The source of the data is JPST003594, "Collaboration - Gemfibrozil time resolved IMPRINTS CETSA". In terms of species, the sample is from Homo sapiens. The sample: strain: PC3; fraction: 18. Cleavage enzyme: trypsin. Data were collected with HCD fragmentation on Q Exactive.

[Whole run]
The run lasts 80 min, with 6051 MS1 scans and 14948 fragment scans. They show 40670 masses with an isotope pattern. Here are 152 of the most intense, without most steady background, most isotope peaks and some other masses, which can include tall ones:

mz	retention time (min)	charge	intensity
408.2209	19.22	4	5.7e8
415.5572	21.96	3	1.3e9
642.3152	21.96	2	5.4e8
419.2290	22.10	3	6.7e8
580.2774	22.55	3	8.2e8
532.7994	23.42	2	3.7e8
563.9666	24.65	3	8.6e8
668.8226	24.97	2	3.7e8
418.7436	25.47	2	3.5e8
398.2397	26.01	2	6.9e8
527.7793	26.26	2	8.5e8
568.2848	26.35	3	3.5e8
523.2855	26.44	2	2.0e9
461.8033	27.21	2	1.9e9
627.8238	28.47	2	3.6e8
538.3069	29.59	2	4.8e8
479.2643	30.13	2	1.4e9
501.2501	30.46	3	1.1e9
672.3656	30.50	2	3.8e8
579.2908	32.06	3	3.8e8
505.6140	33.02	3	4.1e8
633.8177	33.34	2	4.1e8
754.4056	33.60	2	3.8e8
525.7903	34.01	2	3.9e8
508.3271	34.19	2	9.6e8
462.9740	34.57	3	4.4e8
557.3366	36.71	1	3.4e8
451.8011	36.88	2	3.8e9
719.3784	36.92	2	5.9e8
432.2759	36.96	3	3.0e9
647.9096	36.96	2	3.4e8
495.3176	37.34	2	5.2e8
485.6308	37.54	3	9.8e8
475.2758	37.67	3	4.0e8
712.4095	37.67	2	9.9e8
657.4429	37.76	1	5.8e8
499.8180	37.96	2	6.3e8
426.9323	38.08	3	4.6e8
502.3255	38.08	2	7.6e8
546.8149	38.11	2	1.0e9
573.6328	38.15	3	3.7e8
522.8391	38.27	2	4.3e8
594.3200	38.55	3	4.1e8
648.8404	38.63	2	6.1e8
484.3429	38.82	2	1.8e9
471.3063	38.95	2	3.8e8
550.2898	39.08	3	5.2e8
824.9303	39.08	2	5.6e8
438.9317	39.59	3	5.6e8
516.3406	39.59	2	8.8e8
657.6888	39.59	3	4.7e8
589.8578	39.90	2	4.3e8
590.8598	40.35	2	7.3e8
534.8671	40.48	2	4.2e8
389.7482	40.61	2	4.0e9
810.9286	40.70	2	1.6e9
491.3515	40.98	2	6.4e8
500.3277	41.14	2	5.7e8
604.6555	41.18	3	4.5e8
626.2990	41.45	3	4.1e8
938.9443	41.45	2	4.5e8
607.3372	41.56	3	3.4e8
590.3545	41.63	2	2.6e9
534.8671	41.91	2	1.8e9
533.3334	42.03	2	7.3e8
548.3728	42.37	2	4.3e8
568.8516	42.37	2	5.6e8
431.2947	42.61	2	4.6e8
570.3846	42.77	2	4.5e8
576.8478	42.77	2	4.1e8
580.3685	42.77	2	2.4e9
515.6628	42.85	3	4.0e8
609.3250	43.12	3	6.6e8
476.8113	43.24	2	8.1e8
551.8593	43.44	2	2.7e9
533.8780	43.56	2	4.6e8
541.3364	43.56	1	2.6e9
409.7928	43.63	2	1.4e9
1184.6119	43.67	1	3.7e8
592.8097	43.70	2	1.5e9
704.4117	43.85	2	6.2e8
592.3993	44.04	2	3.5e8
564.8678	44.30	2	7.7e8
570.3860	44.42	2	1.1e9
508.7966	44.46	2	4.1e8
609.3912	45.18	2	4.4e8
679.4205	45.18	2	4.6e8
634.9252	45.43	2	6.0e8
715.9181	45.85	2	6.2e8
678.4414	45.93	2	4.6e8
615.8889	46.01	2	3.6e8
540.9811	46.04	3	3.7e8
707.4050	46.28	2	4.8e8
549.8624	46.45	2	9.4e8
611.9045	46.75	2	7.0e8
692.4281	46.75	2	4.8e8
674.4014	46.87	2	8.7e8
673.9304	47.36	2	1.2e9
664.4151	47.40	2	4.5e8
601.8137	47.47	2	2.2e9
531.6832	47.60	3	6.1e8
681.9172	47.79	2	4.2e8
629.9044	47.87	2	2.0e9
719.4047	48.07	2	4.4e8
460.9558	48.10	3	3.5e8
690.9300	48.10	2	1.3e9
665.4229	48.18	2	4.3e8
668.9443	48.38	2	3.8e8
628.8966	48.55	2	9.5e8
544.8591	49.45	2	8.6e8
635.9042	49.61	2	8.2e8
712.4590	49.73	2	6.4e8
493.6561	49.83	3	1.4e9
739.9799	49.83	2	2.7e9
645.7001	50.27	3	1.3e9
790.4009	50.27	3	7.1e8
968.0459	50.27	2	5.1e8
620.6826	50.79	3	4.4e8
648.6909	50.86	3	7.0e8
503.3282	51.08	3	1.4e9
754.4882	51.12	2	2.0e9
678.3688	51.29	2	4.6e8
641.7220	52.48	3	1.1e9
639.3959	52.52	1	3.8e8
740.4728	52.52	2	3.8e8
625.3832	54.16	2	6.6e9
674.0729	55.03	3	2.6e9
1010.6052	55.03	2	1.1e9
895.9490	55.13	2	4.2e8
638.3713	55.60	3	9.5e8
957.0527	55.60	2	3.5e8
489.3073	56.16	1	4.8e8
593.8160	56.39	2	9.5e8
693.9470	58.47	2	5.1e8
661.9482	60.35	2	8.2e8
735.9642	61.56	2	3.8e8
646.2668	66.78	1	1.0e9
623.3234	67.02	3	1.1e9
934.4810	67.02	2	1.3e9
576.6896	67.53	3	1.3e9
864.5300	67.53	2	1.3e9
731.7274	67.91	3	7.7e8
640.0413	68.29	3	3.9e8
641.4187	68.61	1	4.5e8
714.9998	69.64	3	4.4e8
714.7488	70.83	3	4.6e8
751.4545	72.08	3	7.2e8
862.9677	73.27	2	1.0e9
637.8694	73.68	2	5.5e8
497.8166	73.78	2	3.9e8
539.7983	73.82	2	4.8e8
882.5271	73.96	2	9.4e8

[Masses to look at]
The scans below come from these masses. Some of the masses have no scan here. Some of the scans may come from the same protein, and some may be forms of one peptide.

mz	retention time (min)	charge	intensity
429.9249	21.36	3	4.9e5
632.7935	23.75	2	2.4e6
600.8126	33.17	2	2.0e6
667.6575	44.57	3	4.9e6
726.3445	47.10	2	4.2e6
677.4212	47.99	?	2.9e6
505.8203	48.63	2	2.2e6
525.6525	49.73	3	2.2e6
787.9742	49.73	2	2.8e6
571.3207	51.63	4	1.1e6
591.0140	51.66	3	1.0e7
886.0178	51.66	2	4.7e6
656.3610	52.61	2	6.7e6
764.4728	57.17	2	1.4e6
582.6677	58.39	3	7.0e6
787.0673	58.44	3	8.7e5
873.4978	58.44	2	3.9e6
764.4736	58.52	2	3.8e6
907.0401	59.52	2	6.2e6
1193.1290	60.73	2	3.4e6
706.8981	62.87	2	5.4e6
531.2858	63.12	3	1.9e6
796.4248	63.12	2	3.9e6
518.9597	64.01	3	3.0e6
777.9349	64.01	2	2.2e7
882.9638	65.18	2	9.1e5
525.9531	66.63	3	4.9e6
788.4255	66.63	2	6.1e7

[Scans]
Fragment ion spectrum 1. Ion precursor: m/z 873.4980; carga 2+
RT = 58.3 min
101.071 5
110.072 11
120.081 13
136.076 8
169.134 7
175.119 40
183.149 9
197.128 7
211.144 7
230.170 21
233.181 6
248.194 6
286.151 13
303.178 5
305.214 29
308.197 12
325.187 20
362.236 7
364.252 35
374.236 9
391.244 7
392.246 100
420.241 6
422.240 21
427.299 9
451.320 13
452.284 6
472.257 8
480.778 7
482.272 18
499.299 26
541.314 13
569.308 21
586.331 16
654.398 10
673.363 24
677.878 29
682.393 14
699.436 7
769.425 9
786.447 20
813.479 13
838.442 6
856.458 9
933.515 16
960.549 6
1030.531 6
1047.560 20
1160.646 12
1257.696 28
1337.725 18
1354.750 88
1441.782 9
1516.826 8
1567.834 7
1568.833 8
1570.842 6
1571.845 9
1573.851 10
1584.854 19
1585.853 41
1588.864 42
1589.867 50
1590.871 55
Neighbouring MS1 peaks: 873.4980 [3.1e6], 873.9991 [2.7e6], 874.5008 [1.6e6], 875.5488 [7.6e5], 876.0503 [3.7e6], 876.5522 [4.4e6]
Ion assignments: {"101.071": "Imm-Q", "120.081": "Imm-F", "169.134": "internal PV-CO", "175.119": "y(1)", "183.149": "internal PL-CO", "197.128": "internal PV", "211.144": "internal PL", "286.151": "y(2)-NH3", "303.178": "y(2)", "305.214": "tag ion", "308.197": "internal PPL", "325.187": "internal PLN", "364.252": "a(1)", "392.246": "b(1)", "422.240": "internal PPLN", "472.257": "internal PLNF", "482.272": "y(4)-NH3", "499.299": "y(4)", "569.308": "y(5)-NH3", "586.331": "y(5)", "673.363": "y(6)", "677.878": "y(12)^2", "682.393": "internal PPLNFL", "699.436": "b(4)", "769.425": "y(7)-NH3", "786.447": "y(7)", "813.479": "b(5)", "933.515": "y(8)", "960.549": "b(6)", "1030.531": "y(9)-NH3", "1047.560": "y(9)", "1257.696": "y(11)", "1337.725": "y(12)-NH3", "1354.750": "y(12)"}
Peptide call: (+304.21)-SPPLNFLSSPVQR
Conf.: high
Runners-up: n/a

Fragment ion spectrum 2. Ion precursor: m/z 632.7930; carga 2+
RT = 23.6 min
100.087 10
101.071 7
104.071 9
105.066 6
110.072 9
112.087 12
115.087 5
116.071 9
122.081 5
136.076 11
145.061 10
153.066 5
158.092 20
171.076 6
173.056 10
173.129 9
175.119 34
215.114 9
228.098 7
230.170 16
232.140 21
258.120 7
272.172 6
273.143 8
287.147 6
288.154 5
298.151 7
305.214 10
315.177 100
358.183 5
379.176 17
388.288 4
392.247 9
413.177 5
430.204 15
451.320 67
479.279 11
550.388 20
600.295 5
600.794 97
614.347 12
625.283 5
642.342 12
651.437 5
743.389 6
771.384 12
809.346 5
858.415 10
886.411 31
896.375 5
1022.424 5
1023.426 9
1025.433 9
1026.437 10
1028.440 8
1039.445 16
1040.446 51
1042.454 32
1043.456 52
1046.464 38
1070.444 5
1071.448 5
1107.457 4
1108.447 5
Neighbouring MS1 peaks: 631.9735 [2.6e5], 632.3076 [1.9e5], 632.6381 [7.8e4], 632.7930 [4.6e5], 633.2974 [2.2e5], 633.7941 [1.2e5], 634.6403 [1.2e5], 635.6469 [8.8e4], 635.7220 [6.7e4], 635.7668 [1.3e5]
Ion assignments: {"112.087": "Imm-R-NH3", "136.076": "Imm-Y", "158.092": "y(1)-NH3", "175.119": "y(1)", "215.114": "y(2)-NH3", "232.140": "y(2)", "305.214": "tag ion", "315.177": "y(3)-CH4SO", "379.176": "y(3)", "392.247": "b(1)", "430.204": "y(4)-CH4SO", "479.279": "b(2)", "600.794": "prec-CH4SO^2", "614.347": "a(3)", "642.342": "b(3)", "743.389": "a(4)", "771.384": "b(4)", "809.346": "y(7)-CH4SO", "858.415": "a(5)", "886.411": "b(5)"}
Peptide call: (+304.21)-SSYEDM(+15.99)GR
Conf.: high
Runners-up: n/a

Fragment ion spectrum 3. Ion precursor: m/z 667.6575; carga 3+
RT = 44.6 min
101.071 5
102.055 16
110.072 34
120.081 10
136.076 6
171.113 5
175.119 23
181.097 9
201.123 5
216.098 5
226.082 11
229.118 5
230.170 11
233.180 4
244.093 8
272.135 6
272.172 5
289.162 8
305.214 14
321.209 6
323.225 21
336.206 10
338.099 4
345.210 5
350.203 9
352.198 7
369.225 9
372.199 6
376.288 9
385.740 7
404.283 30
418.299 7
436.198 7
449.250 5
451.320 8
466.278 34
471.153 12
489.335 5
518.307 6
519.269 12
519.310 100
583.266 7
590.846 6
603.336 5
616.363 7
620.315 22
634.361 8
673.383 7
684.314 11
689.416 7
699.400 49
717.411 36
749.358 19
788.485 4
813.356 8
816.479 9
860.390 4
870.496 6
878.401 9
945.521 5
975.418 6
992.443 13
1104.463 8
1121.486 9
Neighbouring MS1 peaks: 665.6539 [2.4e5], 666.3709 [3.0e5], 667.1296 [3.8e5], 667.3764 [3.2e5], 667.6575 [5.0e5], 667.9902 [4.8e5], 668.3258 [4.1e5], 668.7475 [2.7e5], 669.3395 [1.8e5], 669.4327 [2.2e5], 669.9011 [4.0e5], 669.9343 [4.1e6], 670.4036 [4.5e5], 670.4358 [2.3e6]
Ion assignments: {"102.055": "Imm-E", "120.081": "Imm-F", "175.119": "y(1)", "201.123": "internal TV", "216.098": "internal EN-CO", "226.082": "internal EN-H2O", "229.118": "internal VE", "244.093": "internal EN", "272.135": "y(2)-NH3", "289.162": "y(2)", "305.214": "tag ion", "372.199": "y(3)-CH4SO", "376.288": "a(1)", "404.283": "b(1)", "436.198": "y(3)", "519.269": "y(4)-CH4SO", "519.310": "b(2)", "583.266": "y(4)", "616.363": "b(3)", "620.315": "y(5)-CH4SO", "684.314": "y(5)", "689.416": "a(4)", "699.400": "b(4)-H2O", "717.411": "b(4)", "749.358": "y(6)-CH4SO", "788.485": "a(5)", "813.356": "y(6)", "816.479": "b(5)", "878.401": "y(7)-CH4SO", "945.521": "b(6)", "992.443": "y(8)-CH4SO", "1121.486": "y(9)-CH4SO"}
Peptide call: (+304.21)-VDPTVENEETFM(+15.99)NR
Conf.: high
Runners-up: n/a

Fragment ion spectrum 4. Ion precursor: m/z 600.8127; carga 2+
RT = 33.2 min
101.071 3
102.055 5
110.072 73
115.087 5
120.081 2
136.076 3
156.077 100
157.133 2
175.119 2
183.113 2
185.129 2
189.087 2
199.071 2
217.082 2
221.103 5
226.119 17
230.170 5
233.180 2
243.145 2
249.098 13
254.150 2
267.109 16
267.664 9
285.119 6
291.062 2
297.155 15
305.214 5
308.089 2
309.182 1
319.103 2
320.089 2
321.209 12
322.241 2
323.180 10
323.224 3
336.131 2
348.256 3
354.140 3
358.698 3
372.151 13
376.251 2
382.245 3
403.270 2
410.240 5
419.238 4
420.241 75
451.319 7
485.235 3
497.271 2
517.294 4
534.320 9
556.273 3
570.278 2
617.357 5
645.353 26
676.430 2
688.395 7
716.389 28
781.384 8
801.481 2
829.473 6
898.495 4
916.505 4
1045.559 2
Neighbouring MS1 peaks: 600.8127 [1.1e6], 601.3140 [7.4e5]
Ion assignments: {"101.071": "Imm-Q", "102.055": "Imm-E", "110.072": "Imm-H", "156.077": "y(1)", "157.133": "internal AL-CO", "185.129": "internal AL", "189.087": "internal SE-CO", "199.071": "internal SE-H2O", "217.082": "internal SE", "226.119": "internal PQ", "267.109": "y(2)-H2O", "285.119": "y(2)", "297.155": "internal PQA", "305.214": "tag ion", "354.140": "y(3)-H2O", "372.151": "y(3)", "410.240": "internal PQAL", "420.241": "b(1)", "485.235": "y(4)", "497.271": "internal PQALS", "517.294": "b(2)", "556.273": "y(5)", "617.357": "a(3)", "645.353": "b(3)", "688.395": "a(4)", "716.389": "b(4)", "781.384": "y(7)", "801.481": "a(5)", "829.473": "b(5)", "898.495": "b(6)-H2O", "916.505": "b(6)"}
Peptide call: (+304.21)-DPQALSEH
Conf.: high
Runners-up: n/a

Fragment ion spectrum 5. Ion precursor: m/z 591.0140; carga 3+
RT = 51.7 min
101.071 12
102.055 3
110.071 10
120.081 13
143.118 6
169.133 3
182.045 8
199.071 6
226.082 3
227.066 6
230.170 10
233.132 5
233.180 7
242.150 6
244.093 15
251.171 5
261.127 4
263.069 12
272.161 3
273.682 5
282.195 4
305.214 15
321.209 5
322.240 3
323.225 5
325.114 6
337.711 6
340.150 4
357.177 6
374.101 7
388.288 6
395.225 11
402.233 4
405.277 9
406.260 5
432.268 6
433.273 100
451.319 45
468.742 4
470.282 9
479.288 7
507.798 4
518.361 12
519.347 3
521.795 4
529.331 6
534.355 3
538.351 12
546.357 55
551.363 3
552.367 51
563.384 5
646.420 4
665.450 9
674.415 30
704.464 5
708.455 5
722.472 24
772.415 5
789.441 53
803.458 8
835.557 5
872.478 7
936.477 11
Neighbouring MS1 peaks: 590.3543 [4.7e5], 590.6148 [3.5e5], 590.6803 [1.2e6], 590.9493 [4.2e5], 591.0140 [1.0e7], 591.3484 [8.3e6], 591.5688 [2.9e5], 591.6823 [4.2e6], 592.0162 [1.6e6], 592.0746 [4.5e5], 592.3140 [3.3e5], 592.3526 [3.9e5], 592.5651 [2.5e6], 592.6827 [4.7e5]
Ion assignments: {"101.071": "Imm-Q", "233.132": "internal M(+15.99)L-CO", "242.150": "internal IQ", "244.093": "internal QD", "261.127": "internal M(+15.99)L", "263.069": "internal DM(+15.99)", "272.161": "internal GLT", "305.214": "tag ion", "357.177": "internal IQD", "405.277": "a(1)", "433.273": "b(1)", "451.319": "y(1)", "518.361": "a(2)", "529.331": "b(2)-NH3", "534.355": "y(2)-H2O", "546.357": "b(2)", "552.367": "y(2)", "646.420": "a(3)", "665.450": "y(3)", "674.415": "b(3)", "704.464": "y(4)-H2O", "722.472": "y(4)", "772.415": "b(4)-NH3", "789.441": "b(4)", "835.557": "y(5)", "872.478": "b(5)-CH4SO", "936.477": "b(5)"}
Peptide call: (+304.21)-QIQDM(+15.99)LGLTK(+304.21)
Conf.: fairly high
Runners-up: n/a

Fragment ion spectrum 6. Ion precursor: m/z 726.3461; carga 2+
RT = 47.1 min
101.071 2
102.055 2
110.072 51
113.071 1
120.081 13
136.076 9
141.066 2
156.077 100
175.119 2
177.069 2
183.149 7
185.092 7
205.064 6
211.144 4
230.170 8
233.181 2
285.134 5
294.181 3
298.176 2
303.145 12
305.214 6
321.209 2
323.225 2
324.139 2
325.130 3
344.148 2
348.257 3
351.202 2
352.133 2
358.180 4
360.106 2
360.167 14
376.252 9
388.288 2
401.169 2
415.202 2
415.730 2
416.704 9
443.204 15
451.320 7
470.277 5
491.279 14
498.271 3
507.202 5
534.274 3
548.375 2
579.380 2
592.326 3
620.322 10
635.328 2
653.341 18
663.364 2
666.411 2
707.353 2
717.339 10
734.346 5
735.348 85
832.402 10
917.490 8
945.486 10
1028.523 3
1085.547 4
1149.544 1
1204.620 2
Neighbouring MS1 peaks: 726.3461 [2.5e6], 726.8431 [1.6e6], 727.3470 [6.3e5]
Ion assignments: {"102.055": "Imm-E", "110.072": "Imm-H", "120.081": "Imm-F", "156.077": "y(1)", "177.069": "internal M(+15.99)G-CO", "183.149": "internal PI-CO", "205.064": "internal M(+15.99)G", "211.144": "internal PI", "285.134": "y(2)-H2O", "303.145": "y(2)", "305.214": "tag ion", "348.257": "a(1)", "352.133": "internal M(+15.99)GF", "358.180": "internal PIM(+15.99)", "360.106": "internal DED", "360.167": "y(3)", "376.252": "b(1)", "415.202": "internal PIM(+15.99)G", "443.204": "y(4)-CH4SO", "491.279": "b(2)", "507.202": "y(4)", "592.326": "a(3)", "620.322": "b(3)", "653.341": "y(6)-CH4SO", "707.353": "a(4)", "717.339": "y(6)", "735.348": "b(4)", "832.402": "b(5)", "917.490": "a(6)", "945.486": "b(6)", "1028.523": "b(7)-CH4SO", "1085.547": "b(8)-CH4SO", "1149.544": "b(8)"}
Peptide call: (+304.21)-ADEDPIM(+15.99)GFH
Conf.: high
Runners-up: n/a

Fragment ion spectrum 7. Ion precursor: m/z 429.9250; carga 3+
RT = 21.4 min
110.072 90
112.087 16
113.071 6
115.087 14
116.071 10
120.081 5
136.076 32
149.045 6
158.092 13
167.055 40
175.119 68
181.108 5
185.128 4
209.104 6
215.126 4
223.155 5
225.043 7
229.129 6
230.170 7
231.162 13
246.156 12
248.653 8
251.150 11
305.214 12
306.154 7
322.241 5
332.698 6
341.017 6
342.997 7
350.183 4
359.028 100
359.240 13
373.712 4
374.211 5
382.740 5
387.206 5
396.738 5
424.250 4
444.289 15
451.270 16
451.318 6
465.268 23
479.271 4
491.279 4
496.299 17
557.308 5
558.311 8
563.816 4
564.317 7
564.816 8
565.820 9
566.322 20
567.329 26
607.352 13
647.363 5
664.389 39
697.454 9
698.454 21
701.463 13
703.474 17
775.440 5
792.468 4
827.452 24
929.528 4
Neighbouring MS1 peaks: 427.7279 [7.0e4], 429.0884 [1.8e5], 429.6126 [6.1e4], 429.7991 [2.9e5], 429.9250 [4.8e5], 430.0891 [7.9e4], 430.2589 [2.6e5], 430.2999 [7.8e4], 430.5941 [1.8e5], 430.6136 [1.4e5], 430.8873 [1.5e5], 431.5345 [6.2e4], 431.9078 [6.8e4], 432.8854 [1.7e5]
Ion assignments: {"110.072": "Imm-H", "112.087": "Imm-R-NH3", "136.076": "Imm-Y", "158.092": "y(1)-NH3", "175.119": "y(1)", "181.108": "internal AH-CO", "185.128": "internal LA", "209.104": "internal AH", "223.155": "internal HL-CO", "229.129": "y(2)-NH3", "231.162": "b(1)^2", "246.156": "y(2)", "248.653": "y(4)^2", "251.150": "internal HL", "305.214": "tag ion", "306.154": "internal PAH", "332.698": "y(6)^2", "359.240": "y(3)", "396.738": "b(4)^2", "424.250": "prec-NH3^3", "465.268": "b(5)^2", "479.271": "y(4)-NH3", "496.299": "y(4)", "607.352": "b(2)-NH3", "647.363": "y(6)-NH3", "664.389": "y(6)", "775.440": "b(4)-NH3", "792.468": "b(4)", "827.452": "y(7)", "929.528": "b(5)"}
Peptide call: (+304.21)-RYPAHLAR
Conf.: high
Runners-up: n/a

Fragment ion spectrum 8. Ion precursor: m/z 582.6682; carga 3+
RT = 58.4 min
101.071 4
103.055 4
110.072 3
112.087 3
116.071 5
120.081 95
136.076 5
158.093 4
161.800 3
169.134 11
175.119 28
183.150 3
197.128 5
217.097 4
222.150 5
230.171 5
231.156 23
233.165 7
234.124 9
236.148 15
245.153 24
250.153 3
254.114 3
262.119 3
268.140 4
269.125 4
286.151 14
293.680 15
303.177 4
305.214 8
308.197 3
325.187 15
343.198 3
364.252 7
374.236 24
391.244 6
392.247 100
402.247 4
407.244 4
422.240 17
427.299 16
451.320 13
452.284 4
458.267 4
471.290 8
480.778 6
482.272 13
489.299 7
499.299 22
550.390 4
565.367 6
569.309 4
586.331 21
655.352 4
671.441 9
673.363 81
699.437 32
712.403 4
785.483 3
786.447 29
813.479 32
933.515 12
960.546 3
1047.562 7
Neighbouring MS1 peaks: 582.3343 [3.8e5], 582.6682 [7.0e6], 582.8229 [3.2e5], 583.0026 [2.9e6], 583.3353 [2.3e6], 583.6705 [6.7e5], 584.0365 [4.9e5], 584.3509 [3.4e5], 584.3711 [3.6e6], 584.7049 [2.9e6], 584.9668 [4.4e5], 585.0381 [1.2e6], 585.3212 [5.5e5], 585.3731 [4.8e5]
The same neutral mass as scan 1, at another charge and at about the same time. Shared peaks include scan 1's y(1), y(2), y(4), y(5), y(6), y(7), y(8) and y(9).
Ion assignments: {"101.071": "Imm-Q", "112.087": "Imm-R-NH3", "120.081": "Imm-F", "158.093": "y(1)-NH3", "169.134": "internal PV-CO", "175.119": "y(1)", "197.128": "internal PV", "234.124": "internal NF-CO", "250.153": "y(4)^2", "262.119": "internal NF", "286.151": "y(2)-NH3", "303.177": "y(2)", "305.214": "tag ion", "308.197": "internal PPL", "325.187": "internal PLN", "364.252": "a(1)", "392.247": "b(1)", "402.247": "y(3)", "422.240": "internal PPLN", "471.290": "b(2)-H2O", "482.272": "y(4)-NH3", "489.299": "b(2)", "499.299": "y(4)", "569.309": "y(5)-NH3", "586.331": "y(5)", "655.352": "y(6)-H2O", "671.441": "a(4)", "673.363": "y(6)", "699.437": "b(4)", "785.483": "a(5)", "786.447": "y(7)", "813.479": "b(5)", "933.515": "y(8)", "960.546": "b(6)", "1047.562": "y(9)"}
Peptide call: (+304.21)-SPPLNFLSSPVQR
Conf.: high
Runners-up: n/a

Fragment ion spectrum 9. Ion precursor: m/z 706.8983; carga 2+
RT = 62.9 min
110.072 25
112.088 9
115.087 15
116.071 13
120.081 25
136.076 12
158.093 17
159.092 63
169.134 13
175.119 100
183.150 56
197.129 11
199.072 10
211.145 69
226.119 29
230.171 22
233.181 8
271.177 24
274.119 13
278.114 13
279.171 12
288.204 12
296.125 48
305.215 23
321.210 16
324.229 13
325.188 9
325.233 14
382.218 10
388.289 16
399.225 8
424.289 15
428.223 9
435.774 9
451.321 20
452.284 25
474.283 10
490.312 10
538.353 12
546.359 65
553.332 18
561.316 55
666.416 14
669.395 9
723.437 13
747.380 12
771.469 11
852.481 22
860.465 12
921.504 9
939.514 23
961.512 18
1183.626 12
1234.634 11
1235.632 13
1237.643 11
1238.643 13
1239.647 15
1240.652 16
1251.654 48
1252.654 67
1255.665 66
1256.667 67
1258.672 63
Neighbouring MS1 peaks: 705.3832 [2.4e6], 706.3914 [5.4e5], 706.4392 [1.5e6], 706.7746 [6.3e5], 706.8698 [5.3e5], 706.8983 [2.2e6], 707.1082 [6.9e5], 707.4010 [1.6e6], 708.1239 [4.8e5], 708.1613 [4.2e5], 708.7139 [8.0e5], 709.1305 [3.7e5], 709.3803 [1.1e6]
Ion assignments: {"112.088": "Imm-R-NH3", "120.081": "Imm-F", "158.093": "y(1)-NH3", "159.092": "Imm-W", "175.119": "y(1)", "271.177": "y(2)-NH3", "288.204": "y(2)", "305.215": "tag ion", "424.289": "a(1)", "452.284": "b(1)", "474.283": "y(3)", "553.332": "b(2)", "561.316": "y(4)", "666.416": "b(3)", "723.437": "b(4)", "747.380": "y(6)", "852.481": "b(5)", "860.465": "y(7)", "921.504": "b(6)-H2O", "939.514": "b(6)", "961.512": "y(8)"}
Peptide call: (+304.21)-FTLGESWLR
Conf.: high
Runners-up: n/a

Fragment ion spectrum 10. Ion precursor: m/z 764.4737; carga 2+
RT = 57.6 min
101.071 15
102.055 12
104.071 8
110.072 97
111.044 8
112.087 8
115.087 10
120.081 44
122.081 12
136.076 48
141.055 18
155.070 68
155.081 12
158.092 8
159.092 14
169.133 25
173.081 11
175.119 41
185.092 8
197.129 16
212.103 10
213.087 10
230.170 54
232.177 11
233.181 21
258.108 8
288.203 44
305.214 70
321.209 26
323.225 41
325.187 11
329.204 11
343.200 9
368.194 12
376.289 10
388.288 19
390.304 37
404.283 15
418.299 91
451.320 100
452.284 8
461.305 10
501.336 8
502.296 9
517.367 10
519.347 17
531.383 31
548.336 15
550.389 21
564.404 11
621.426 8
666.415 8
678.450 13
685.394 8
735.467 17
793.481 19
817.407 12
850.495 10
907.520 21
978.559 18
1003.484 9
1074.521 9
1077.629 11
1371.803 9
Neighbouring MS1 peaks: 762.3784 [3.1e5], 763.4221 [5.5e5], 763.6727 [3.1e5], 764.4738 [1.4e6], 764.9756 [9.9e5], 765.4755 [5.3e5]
Ion assignments: {"120.081": "Imm-F", "305.214": "tag ion", "390.304": "a(1)", "418.299": "b(1)", "451.320": "y(1)", "531.383": "b(2)", "550.389": "y(2)", "621.426": "y(3)", "678.450": "b(3)", "735.467": "y(4)", "793.481": "b(4)", "850.495": "y(5)", "907.520": "b(5)", "978.559": "b(6)", "1077.629": "b(7)"}
Peptide call: (+304.21)-ILFN(+0.98)NAVK(+304.21)
Conf.: high
Runners-up: n/a

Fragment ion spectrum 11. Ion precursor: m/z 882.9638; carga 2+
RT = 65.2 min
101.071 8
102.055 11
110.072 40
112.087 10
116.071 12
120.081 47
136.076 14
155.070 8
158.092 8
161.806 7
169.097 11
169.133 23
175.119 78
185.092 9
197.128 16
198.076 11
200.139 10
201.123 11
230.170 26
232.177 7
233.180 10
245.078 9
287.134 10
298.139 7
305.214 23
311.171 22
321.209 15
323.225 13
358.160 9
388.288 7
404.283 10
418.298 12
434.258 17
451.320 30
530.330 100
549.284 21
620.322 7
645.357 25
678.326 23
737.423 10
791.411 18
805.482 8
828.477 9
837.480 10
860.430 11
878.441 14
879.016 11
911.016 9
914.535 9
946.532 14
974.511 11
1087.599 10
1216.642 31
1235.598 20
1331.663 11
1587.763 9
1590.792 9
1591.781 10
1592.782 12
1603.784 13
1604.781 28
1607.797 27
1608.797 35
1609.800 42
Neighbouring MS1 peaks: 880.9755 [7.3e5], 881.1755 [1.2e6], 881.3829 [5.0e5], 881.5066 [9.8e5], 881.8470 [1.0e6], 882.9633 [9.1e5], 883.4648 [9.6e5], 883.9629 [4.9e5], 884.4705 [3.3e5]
Ion assignments: {"102.055": "Imm-E", "112.087": "Imm-R-NH3", "158.092": "y(1)-NH3", "175.119": "y(1)", "287.134": "y(2)-NH3", "305.214": "tag ion", "358.160": "internal DEI", "434.258": "b(1)", "530.330": "y(4)", "549.284": "b(2)", "645.357": "y(5)", "678.326": "b(3)", "791.411": "b(4)", "860.430": "b(5)-H2O", "878.441": "b(5)", "974.511": "y(8)", "1087.599": "y(9)", "1216.642": "y(10)", "1235.598": "b(8)", "1331.663": "y(11)"}
Peptide call: (+304.21)-EDEISLEDLIER
Conf.: high
Runners-up: n/a

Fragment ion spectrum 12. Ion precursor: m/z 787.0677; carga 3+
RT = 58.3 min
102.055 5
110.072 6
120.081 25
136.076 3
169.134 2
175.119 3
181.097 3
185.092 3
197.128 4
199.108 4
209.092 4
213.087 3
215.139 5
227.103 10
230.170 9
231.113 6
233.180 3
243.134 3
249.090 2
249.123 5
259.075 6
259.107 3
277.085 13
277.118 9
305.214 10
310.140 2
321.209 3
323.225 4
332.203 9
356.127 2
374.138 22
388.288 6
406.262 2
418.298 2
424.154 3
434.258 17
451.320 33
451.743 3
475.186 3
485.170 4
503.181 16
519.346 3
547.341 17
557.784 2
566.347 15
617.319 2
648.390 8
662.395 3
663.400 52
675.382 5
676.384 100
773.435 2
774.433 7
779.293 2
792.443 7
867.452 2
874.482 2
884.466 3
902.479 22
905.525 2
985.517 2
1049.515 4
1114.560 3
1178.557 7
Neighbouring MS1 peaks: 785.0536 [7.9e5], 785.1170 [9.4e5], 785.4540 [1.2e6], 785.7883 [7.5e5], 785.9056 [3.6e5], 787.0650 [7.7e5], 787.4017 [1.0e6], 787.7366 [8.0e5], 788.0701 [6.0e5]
Ion assignments: {"102.055": "Imm-E", "120.081": "Imm-F", "185.092": "internal PD-CO", "199.108": "internal EP-CO", "209.092": "internal EP-H2O", "213.087": "internal PD", "215.139": "internal LE-CO", "227.103": "internal EP", "243.134": "internal LE", "249.090": "internal EM(+15.99)-CO", "249.123": "internal EF-CO", "259.075": "internal EM(+15.99)-H2O", "259.107": "internal EF-H2O", "277.085": "internal EM(+15.99)", "277.118": "internal EF", "305.214": "tag ion", "332.203": "y(3)^2", "356.127": "internal PEM(+15.99)-H2O", "374.138": "internal PEM(+15.99)", "406.262": "a(1)", "424.154": "internal M(+15.99)EF", "434.258": "b(1)", "451.320": "y(1)", "503.181": "internal EPEM(+15.99)", "519.346": "a(2)", "547.341": "b(2)", "566.347": "y(2)", "648.390": "a(3)", "663.400": "y(3)", "676.384": "b(3)", "773.435": "b(4)", "774.433": "y(4)-H2O", "779.293": "internal PEM(+15.99)EFE", "792.443": "y(4)", "874.482": "a(5)", "884.466": "b(5)-H2O", "902.479": "b(5)", "905.525": "y(5)", "985.517": "b(6)-CH4SO", "1049.515": "b(6)", "1114.560": "b(7)-CH4SO", "1178.557": "b(7)"}
Peptide call: (+304.21)-ELEPEM(+15.99)EFEIEPDK(+304.21)
Conf.: high
Runners-up: n/a

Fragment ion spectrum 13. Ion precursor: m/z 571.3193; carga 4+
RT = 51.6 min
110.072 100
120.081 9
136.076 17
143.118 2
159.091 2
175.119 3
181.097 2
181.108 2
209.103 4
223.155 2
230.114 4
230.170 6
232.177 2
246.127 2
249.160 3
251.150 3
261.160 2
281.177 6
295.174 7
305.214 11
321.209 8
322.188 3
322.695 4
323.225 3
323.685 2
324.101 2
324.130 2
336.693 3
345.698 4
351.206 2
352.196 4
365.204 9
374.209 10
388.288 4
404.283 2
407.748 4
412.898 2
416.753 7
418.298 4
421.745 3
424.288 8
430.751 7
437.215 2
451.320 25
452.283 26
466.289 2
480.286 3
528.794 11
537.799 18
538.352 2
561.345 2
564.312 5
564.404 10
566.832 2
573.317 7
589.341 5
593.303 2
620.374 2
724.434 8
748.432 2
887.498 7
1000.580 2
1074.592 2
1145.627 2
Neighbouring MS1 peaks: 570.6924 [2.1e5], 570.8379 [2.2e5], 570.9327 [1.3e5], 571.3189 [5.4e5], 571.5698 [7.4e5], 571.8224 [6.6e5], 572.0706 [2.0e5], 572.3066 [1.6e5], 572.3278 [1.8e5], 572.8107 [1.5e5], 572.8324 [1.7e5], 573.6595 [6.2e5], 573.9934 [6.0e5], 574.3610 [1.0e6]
Ion assignments: {"110.072": "Imm-H", "120.081": "Imm-F", "136.076": "Imm-Y", "181.108": "internal AH-CO", "209.103": "internal AH", "223.155": "internal HL-CO", "251.150": "internal HL", "295.174": "b(2)^2", "305.214": "tag ion", "322.188": "internal AHL", "324.101": "internal YC(+57.02)", "324.130": "internal DAH", "336.693": "b(3)-H2O^2", "345.698": "b(3)^2", "365.204": "b(4)-H2O^2", "374.209": "b(4)^2", "421.745": "b(5)-H2O^2", "424.288": "a(1)", "430.751": "b(5)^2", "437.215": "internal DAHL", "451.320": "y(1)", "452.283": "b(1)", "480.286": "b(6)^2", "528.794": "b(7)-H2O^2", "537.799": "b(7)^2", "561.345": "a(2)", "564.312": "b(8)-H2O^2", "564.404": "y(2)", "573.317": "b(8)^2", "589.341": "b(2)", "724.434": "y(3)", "887.498": "y(4)", "1000.580": "y(5)", "1074.592": "b(7)", "1145.627": "b(8)"}
Peptide call: (+304.21)-FHTGLVDAHLYC(+57.02)LK(+304.21)
Conf.: high
Runners-up: n/a

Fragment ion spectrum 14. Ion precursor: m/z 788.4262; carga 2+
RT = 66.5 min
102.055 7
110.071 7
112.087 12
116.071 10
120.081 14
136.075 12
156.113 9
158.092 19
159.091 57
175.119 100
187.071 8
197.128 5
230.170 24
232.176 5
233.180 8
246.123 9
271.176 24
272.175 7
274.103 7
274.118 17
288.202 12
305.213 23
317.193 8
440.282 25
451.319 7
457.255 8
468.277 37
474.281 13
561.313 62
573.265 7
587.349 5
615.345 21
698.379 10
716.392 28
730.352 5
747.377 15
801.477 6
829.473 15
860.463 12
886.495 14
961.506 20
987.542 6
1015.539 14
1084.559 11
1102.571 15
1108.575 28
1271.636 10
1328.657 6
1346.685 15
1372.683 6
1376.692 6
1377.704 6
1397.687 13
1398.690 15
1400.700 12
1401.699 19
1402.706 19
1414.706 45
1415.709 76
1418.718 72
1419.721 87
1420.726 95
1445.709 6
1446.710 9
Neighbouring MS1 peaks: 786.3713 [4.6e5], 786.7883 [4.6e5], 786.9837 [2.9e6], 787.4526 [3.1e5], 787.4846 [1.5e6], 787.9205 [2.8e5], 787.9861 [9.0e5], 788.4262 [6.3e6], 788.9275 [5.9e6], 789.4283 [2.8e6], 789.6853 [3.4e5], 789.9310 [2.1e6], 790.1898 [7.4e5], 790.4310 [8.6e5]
Compared with scan 9, the neutral mass is about 163.06 Da heavier. The peaks in common include that scan's y(1), y(2), y(3), y(4), y(6), y(7) and y(8). Shifted by that mass: that scan's b(1) to 615.345 (b(2) here), b(2) to 716.392 (b(3) here), b(3) to 829.473 (b(4) here), b(4) to 886.495 (b(5) here), b(5) to 1015.539 (b(6) here).
Ion assignments: {"102.055": "Imm-E", "112.087": "Imm-R-NH3", "120.081": "Imm-F", "136.075": "Imm-Y", "158.092": "y(1)-NH3", "159.091": "Imm-W", "175.119": "y(1)", "187.071": "internal GE", "246.123": "internal SW-CO", "271.176": "y(2)-NH3", "274.103": "internal GES", "274.118": "internal SW", "288.202": "y(2)", "305.213": "tag ion", "440.282": "a(1)", "457.255": "y(3)-NH3", "468.277": "b(1)", "474.281": "y(3)", "561.313": "y(4)", "587.349": "a(2)", "615.345": "b(2)", "698.379": "b(3)-H2O", "716.392": "b(3)", "730.352": "y(6)-NH3", "747.377": "y(6)", "801.477": "a(4)", "829.473": "b(4)", "860.463": "y(7)", "886.495": "b(5)", "961.506": "y(8)", "987.542": "a(6)", "1015.539": "b(6)", "1084.559": "b(7)-H2O", "1102.571": "b(7)", "1108.575": "y(9)"}
Peptide call: (+304.21)-YFTLGESWLR
Conf.: high
Runners-up: n/a

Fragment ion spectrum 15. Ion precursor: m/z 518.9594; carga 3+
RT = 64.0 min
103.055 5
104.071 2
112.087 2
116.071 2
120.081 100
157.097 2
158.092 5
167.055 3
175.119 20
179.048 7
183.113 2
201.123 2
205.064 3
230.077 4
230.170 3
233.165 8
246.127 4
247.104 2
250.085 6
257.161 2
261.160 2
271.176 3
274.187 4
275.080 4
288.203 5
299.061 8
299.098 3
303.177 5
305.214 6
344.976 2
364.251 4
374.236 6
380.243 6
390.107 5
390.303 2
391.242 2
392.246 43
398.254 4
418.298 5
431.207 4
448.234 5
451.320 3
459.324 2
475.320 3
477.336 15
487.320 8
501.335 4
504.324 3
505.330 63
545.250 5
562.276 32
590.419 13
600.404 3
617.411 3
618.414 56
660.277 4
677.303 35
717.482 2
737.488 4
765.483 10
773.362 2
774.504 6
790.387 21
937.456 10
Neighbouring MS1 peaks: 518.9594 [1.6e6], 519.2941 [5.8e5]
Ion assignments: {"112.087": "Imm-R-NH3", "120.081": "Imm-F", "158.092": "y(1)-NH3", "175.119": "y(1)", "230.077": "internal DN", "233.165": "internal LF-CO", "261.160": "internal LF", "271.176": "y(2)-NH3", "275.080": "internal NC(+57.02)", "288.203": "y(2)", "305.214": "tag ion", "364.251": "a(1)", "390.107": "internal DNC(+57.02)", "392.246": "b(1)", "431.207": "y(3)-NH3", "448.234": "y(3)", "477.336": "a(2)", "487.320": "b(2)-H2O", "505.330": "b(2)", "545.250": "y(4)-NH3", "562.276": "y(4)", "590.419": "a(3)", "600.404": "b(3)-H2O", "618.414": "b(3)", "660.277": "y(5)-NH3", "677.303": "y(5)", "737.488": "a(4)", "765.483": "b(4)", "773.362": "y(6)-NH3", "790.387": "y(6)", "937.456": "y(7)"}
Peptide call: (+304.21)-SLLFLDNC(+57.02)LR
Conf.: high
Runners-up: n/a

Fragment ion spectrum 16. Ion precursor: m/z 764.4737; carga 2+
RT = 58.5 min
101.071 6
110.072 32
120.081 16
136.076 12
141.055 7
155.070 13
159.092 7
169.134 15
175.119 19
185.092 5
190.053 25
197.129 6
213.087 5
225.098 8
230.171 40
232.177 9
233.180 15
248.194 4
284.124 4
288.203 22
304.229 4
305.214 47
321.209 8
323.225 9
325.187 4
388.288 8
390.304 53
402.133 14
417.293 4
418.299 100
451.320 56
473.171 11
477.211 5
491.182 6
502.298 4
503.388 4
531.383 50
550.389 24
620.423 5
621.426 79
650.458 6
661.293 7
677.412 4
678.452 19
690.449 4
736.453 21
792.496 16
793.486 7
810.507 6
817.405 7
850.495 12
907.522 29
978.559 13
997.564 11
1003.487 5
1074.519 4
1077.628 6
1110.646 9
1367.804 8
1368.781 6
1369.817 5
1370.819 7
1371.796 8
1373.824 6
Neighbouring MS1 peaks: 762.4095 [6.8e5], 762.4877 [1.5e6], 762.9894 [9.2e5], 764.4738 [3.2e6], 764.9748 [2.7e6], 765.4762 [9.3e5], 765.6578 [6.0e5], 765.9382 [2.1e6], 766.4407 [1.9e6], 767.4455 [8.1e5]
Same precursor as scan 10. A modification may sit on another residue here, which would move the fragments between the two sites. Shared peaks include scan 10's b(3), b(5), b(6), b(7), y(1), y(2), y(3) and y(5).
Ion assignments: {"120.081": "Imm-F", "305.214": "tag ion", "390.304": "a(1)", "418.299": "b(1)", "451.320": "y(1)", "503.388": "a(2)", "531.383": "b(2)", "550.389": "y(2)", "621.426": "y(3)", "650.458": "a(3)", "678.452": "b(3)", "736.453": "y(4)", "792.496": "b(4)", "850.495": "y(5)", "907.522": "b(5)", "978.559": "b(6)", "997.564": "y(6)", "1077.628": "b(7)", "1110.646": "y(7)"}
Peptide call: (+304.21)-ILFNN(+0.98)AVK(+304.21)
Conf.: high
Runners-up: n/a

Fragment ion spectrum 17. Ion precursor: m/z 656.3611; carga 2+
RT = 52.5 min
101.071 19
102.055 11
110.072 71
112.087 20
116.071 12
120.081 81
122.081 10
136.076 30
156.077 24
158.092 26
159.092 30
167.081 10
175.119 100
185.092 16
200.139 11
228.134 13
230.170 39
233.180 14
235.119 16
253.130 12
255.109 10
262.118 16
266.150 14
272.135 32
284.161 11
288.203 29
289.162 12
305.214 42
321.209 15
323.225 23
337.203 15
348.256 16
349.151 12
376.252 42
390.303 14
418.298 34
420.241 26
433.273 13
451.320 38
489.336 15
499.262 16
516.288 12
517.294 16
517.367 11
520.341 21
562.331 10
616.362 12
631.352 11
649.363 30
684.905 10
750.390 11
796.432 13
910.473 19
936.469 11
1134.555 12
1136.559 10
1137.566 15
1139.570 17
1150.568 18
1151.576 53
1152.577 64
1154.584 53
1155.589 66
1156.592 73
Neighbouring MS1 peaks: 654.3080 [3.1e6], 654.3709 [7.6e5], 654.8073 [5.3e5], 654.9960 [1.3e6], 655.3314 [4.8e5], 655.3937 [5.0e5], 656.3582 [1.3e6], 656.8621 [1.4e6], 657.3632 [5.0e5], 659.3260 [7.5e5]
Ion assignments: {"112.087": "Imm-R-NH3", "120.081": "Imm-F", "158.092": "y(1)-NH3", "159.092": "Imm-W", "175.119": "y(1)", "272.135": "y(2)-NH3", "289.162": "y(2)", "305.214": "tag ion", "348.256": "a(1)", "349.151": "internal SFN", "376.252": "b(1)", "499.262": "y(4)-NH3", "516.288": "y(4)", "562.331": "b(2)", "631.352": "b(3)-H2O", "649.363": "b(3)", "750.390": "y(6)", "796.432": "b(4)", "910.473": "b(5)", "936.469": "y(7)"}
Peptide call: (+304.21)-AWSFNINR
Conf.: high
Runners-up: n/a

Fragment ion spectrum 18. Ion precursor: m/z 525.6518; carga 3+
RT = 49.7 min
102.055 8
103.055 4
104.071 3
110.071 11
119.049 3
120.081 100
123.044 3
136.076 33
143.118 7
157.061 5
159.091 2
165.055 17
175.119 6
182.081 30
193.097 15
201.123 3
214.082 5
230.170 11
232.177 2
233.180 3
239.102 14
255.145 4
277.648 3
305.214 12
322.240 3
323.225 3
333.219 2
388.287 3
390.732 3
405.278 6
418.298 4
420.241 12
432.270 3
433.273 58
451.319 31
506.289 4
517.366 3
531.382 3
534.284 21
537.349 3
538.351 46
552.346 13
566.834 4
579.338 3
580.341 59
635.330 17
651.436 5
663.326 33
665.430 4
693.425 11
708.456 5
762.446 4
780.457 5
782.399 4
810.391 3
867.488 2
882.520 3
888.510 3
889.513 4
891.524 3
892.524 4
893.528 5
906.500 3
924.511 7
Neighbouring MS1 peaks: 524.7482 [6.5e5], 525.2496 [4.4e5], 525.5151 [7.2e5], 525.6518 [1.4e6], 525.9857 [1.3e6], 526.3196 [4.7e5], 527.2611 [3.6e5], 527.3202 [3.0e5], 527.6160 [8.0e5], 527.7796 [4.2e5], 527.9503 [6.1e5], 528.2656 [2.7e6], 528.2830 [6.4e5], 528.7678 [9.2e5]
Ion assignments: {"120.081": "Imm-F", "201.123": "internal IS", "305.214": "tag ion", "405.278": "a(1)", "433.273": "b(1)", "451.319": "y(1)", "538.351": "y(2)", "552.346": "a(2)", "580.341": "b(2)", "651.436": "y(3)", "665.430": "a(3)", "693.425": "b(3)", "708.456": "y(4)", "762.446": "b(4)-H2O", "780.457": "b(4)", "867.488": "b(5)", "882.520": "y(6)", "906.500": "b(6)-H2O", "924.511": "b(6)"}
Peptide call: (+304.21)-QFISSGLSK(+304.21)
Conf.: high
Runners-up: n/a

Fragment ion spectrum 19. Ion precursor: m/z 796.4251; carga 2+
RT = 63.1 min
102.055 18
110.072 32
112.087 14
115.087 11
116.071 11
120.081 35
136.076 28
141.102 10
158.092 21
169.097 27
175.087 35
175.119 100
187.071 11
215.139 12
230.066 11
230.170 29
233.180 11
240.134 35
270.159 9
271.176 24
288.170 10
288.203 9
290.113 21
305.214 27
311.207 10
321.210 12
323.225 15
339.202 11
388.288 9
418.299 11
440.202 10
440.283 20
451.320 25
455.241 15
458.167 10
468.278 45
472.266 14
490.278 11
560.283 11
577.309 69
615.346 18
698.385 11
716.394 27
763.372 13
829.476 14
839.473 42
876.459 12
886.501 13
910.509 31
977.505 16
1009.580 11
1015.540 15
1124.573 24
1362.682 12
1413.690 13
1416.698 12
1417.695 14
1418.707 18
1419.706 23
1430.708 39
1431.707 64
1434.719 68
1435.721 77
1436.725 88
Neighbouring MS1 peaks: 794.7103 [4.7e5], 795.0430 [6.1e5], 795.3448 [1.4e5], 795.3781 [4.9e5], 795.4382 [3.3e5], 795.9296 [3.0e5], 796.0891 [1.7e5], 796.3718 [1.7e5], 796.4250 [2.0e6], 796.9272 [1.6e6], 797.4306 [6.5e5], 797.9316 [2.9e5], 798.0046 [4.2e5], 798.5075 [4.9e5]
Relative to scan 14, the neutral mass is about 16.00 Da heavier. Shared peaks include that scan's b(1), b(2), b(3), b(4), b(5), b(6), y(1) and y(2). Moved by the same mass: that scan's y(3) to 490.278, y(4) to 577.309, y(6) to 763.372, y(7) to 876.459, y(8) to 977.505.
Ion assignments: {"102.055": "Imm-E", "112.087": "Imm-R-NH3", "120.081": "Imm-F", "136.076": "Imm-Y", "158.092": "y(1)-NH3", "175.119": "y(1)", "271.176": "y(2)-NH3", "288.203": "y(2)", "305.214": "tag ion", "440.283": "a(1)", "468.278": "b(1)", "472.266": "y(3)-H2O", "490.278": "y(3)", "560.283": "y(4)-NH3", "577.309": "y(4)", "615.346": "b(2)", "698.385": "b(3)-H2O", "716.394": "b(3)", "763.372": "y(6)", "829.476": "b(4)", "876.459": "y(7)", "886.501": "b(5)", "977.505": "y(8)", "1015.540": "b(6)", "1124.573": "y(9)"}
Peptide call: (+304.21)-YFTLGESW(+15.99)LR
Conf.: fairly high
Runners-up: n/a

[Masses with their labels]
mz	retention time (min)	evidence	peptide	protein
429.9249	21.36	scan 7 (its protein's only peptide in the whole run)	(+304.21)-RYPAHLAR	DCTPP1 (rests on one peptide)
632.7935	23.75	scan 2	(+304.21)-SSYEDM(+15.99)GR	ACO2
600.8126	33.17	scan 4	(+304.21)-DPQALSEH	STIP1
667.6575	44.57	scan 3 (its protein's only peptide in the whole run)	(+304.21)-VDPTVENEETFM(+15.99)NR	MORF4L1 (rests on one peptide)
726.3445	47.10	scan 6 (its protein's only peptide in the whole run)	(+304.21)-ADEDPIM(+15.99)GFH	NUTF2 (rests on one peptide)
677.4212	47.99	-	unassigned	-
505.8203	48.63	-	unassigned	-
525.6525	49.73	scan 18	(+304.21)-QFISSGLSK(+304.21)	ACO2
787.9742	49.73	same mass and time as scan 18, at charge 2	(+304.21)-QFISSGLSK(+304.21)	ACO2
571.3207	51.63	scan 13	(+304.21)-FHTGLVDAHLYC(+57.02)LK(+304.21)	EIF2B3
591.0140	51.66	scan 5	(+304.21)-QIQDM(+15.99)LGLTK(+304.21)	SEC23B
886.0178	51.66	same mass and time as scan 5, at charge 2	(+304.21)-QIQDM(+15.99)LGLTK(+304.21)	SEC23B
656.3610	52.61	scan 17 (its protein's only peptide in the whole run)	(+304.21)-AWSFNINR	NADK2 (rests on one peptide)
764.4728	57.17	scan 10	(+304.21)-ILFN(+0.98)NAVK(+304.21)	ASNS
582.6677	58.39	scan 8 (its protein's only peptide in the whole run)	(+304.21)-SPPLNFLSSPVQR	XPO4 (rests on one peptide)
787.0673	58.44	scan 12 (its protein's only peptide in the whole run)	(+304.21)-ELEPEM(+15.99)EFEIEPDK(+304.21)	PNN (rests on one peptide)
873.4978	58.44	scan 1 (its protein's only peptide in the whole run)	(+304.21)-SPPLNFLSSPVQR	XPO4 (rests on one peptide)
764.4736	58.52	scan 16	(+304.21)-ILFNN(+0.98)AVK(+304.21)	ASNS
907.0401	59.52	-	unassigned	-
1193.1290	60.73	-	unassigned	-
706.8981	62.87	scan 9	(+304.21)-FTLGESWLR	MSMP
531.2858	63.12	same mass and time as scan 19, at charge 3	(+304.21)-YFTLGESW(+15.99)LR	MSMP
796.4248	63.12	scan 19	(+304.21)-YFTLGESW(+15.99)LR	MSMP
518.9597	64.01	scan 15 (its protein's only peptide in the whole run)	(+304.21)-SLLFLDNC(+57.02)LR	QTRT2 (rests on one peptide)
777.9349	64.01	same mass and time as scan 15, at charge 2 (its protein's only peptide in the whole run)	(+304.21)-SLLFLDNC(+57.02)LR	QTRT2 (rests on one peptide)
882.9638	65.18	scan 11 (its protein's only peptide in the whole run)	(+304.21)-EDEISLEDLIER	ZC3H15 (rests on one peptide)
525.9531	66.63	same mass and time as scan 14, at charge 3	(+304.21)-YFTLGESWLR	MSMP
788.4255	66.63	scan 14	(+304.21)-YFTLGESWLR	MSMP

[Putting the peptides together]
- Scans 2 and 18: 2 peptides of Aconitate hydratase, mitochondrial (ACO2, Q99798). These scans cover residues 109-117 and 388-395 of its 780 residues.
- Scans 9, 14 and 19: 2 peptides of Prostate-associated microseminoprotein (MSMP, Q1L6U9). These scans cover residues 52-61 of its 139 residues.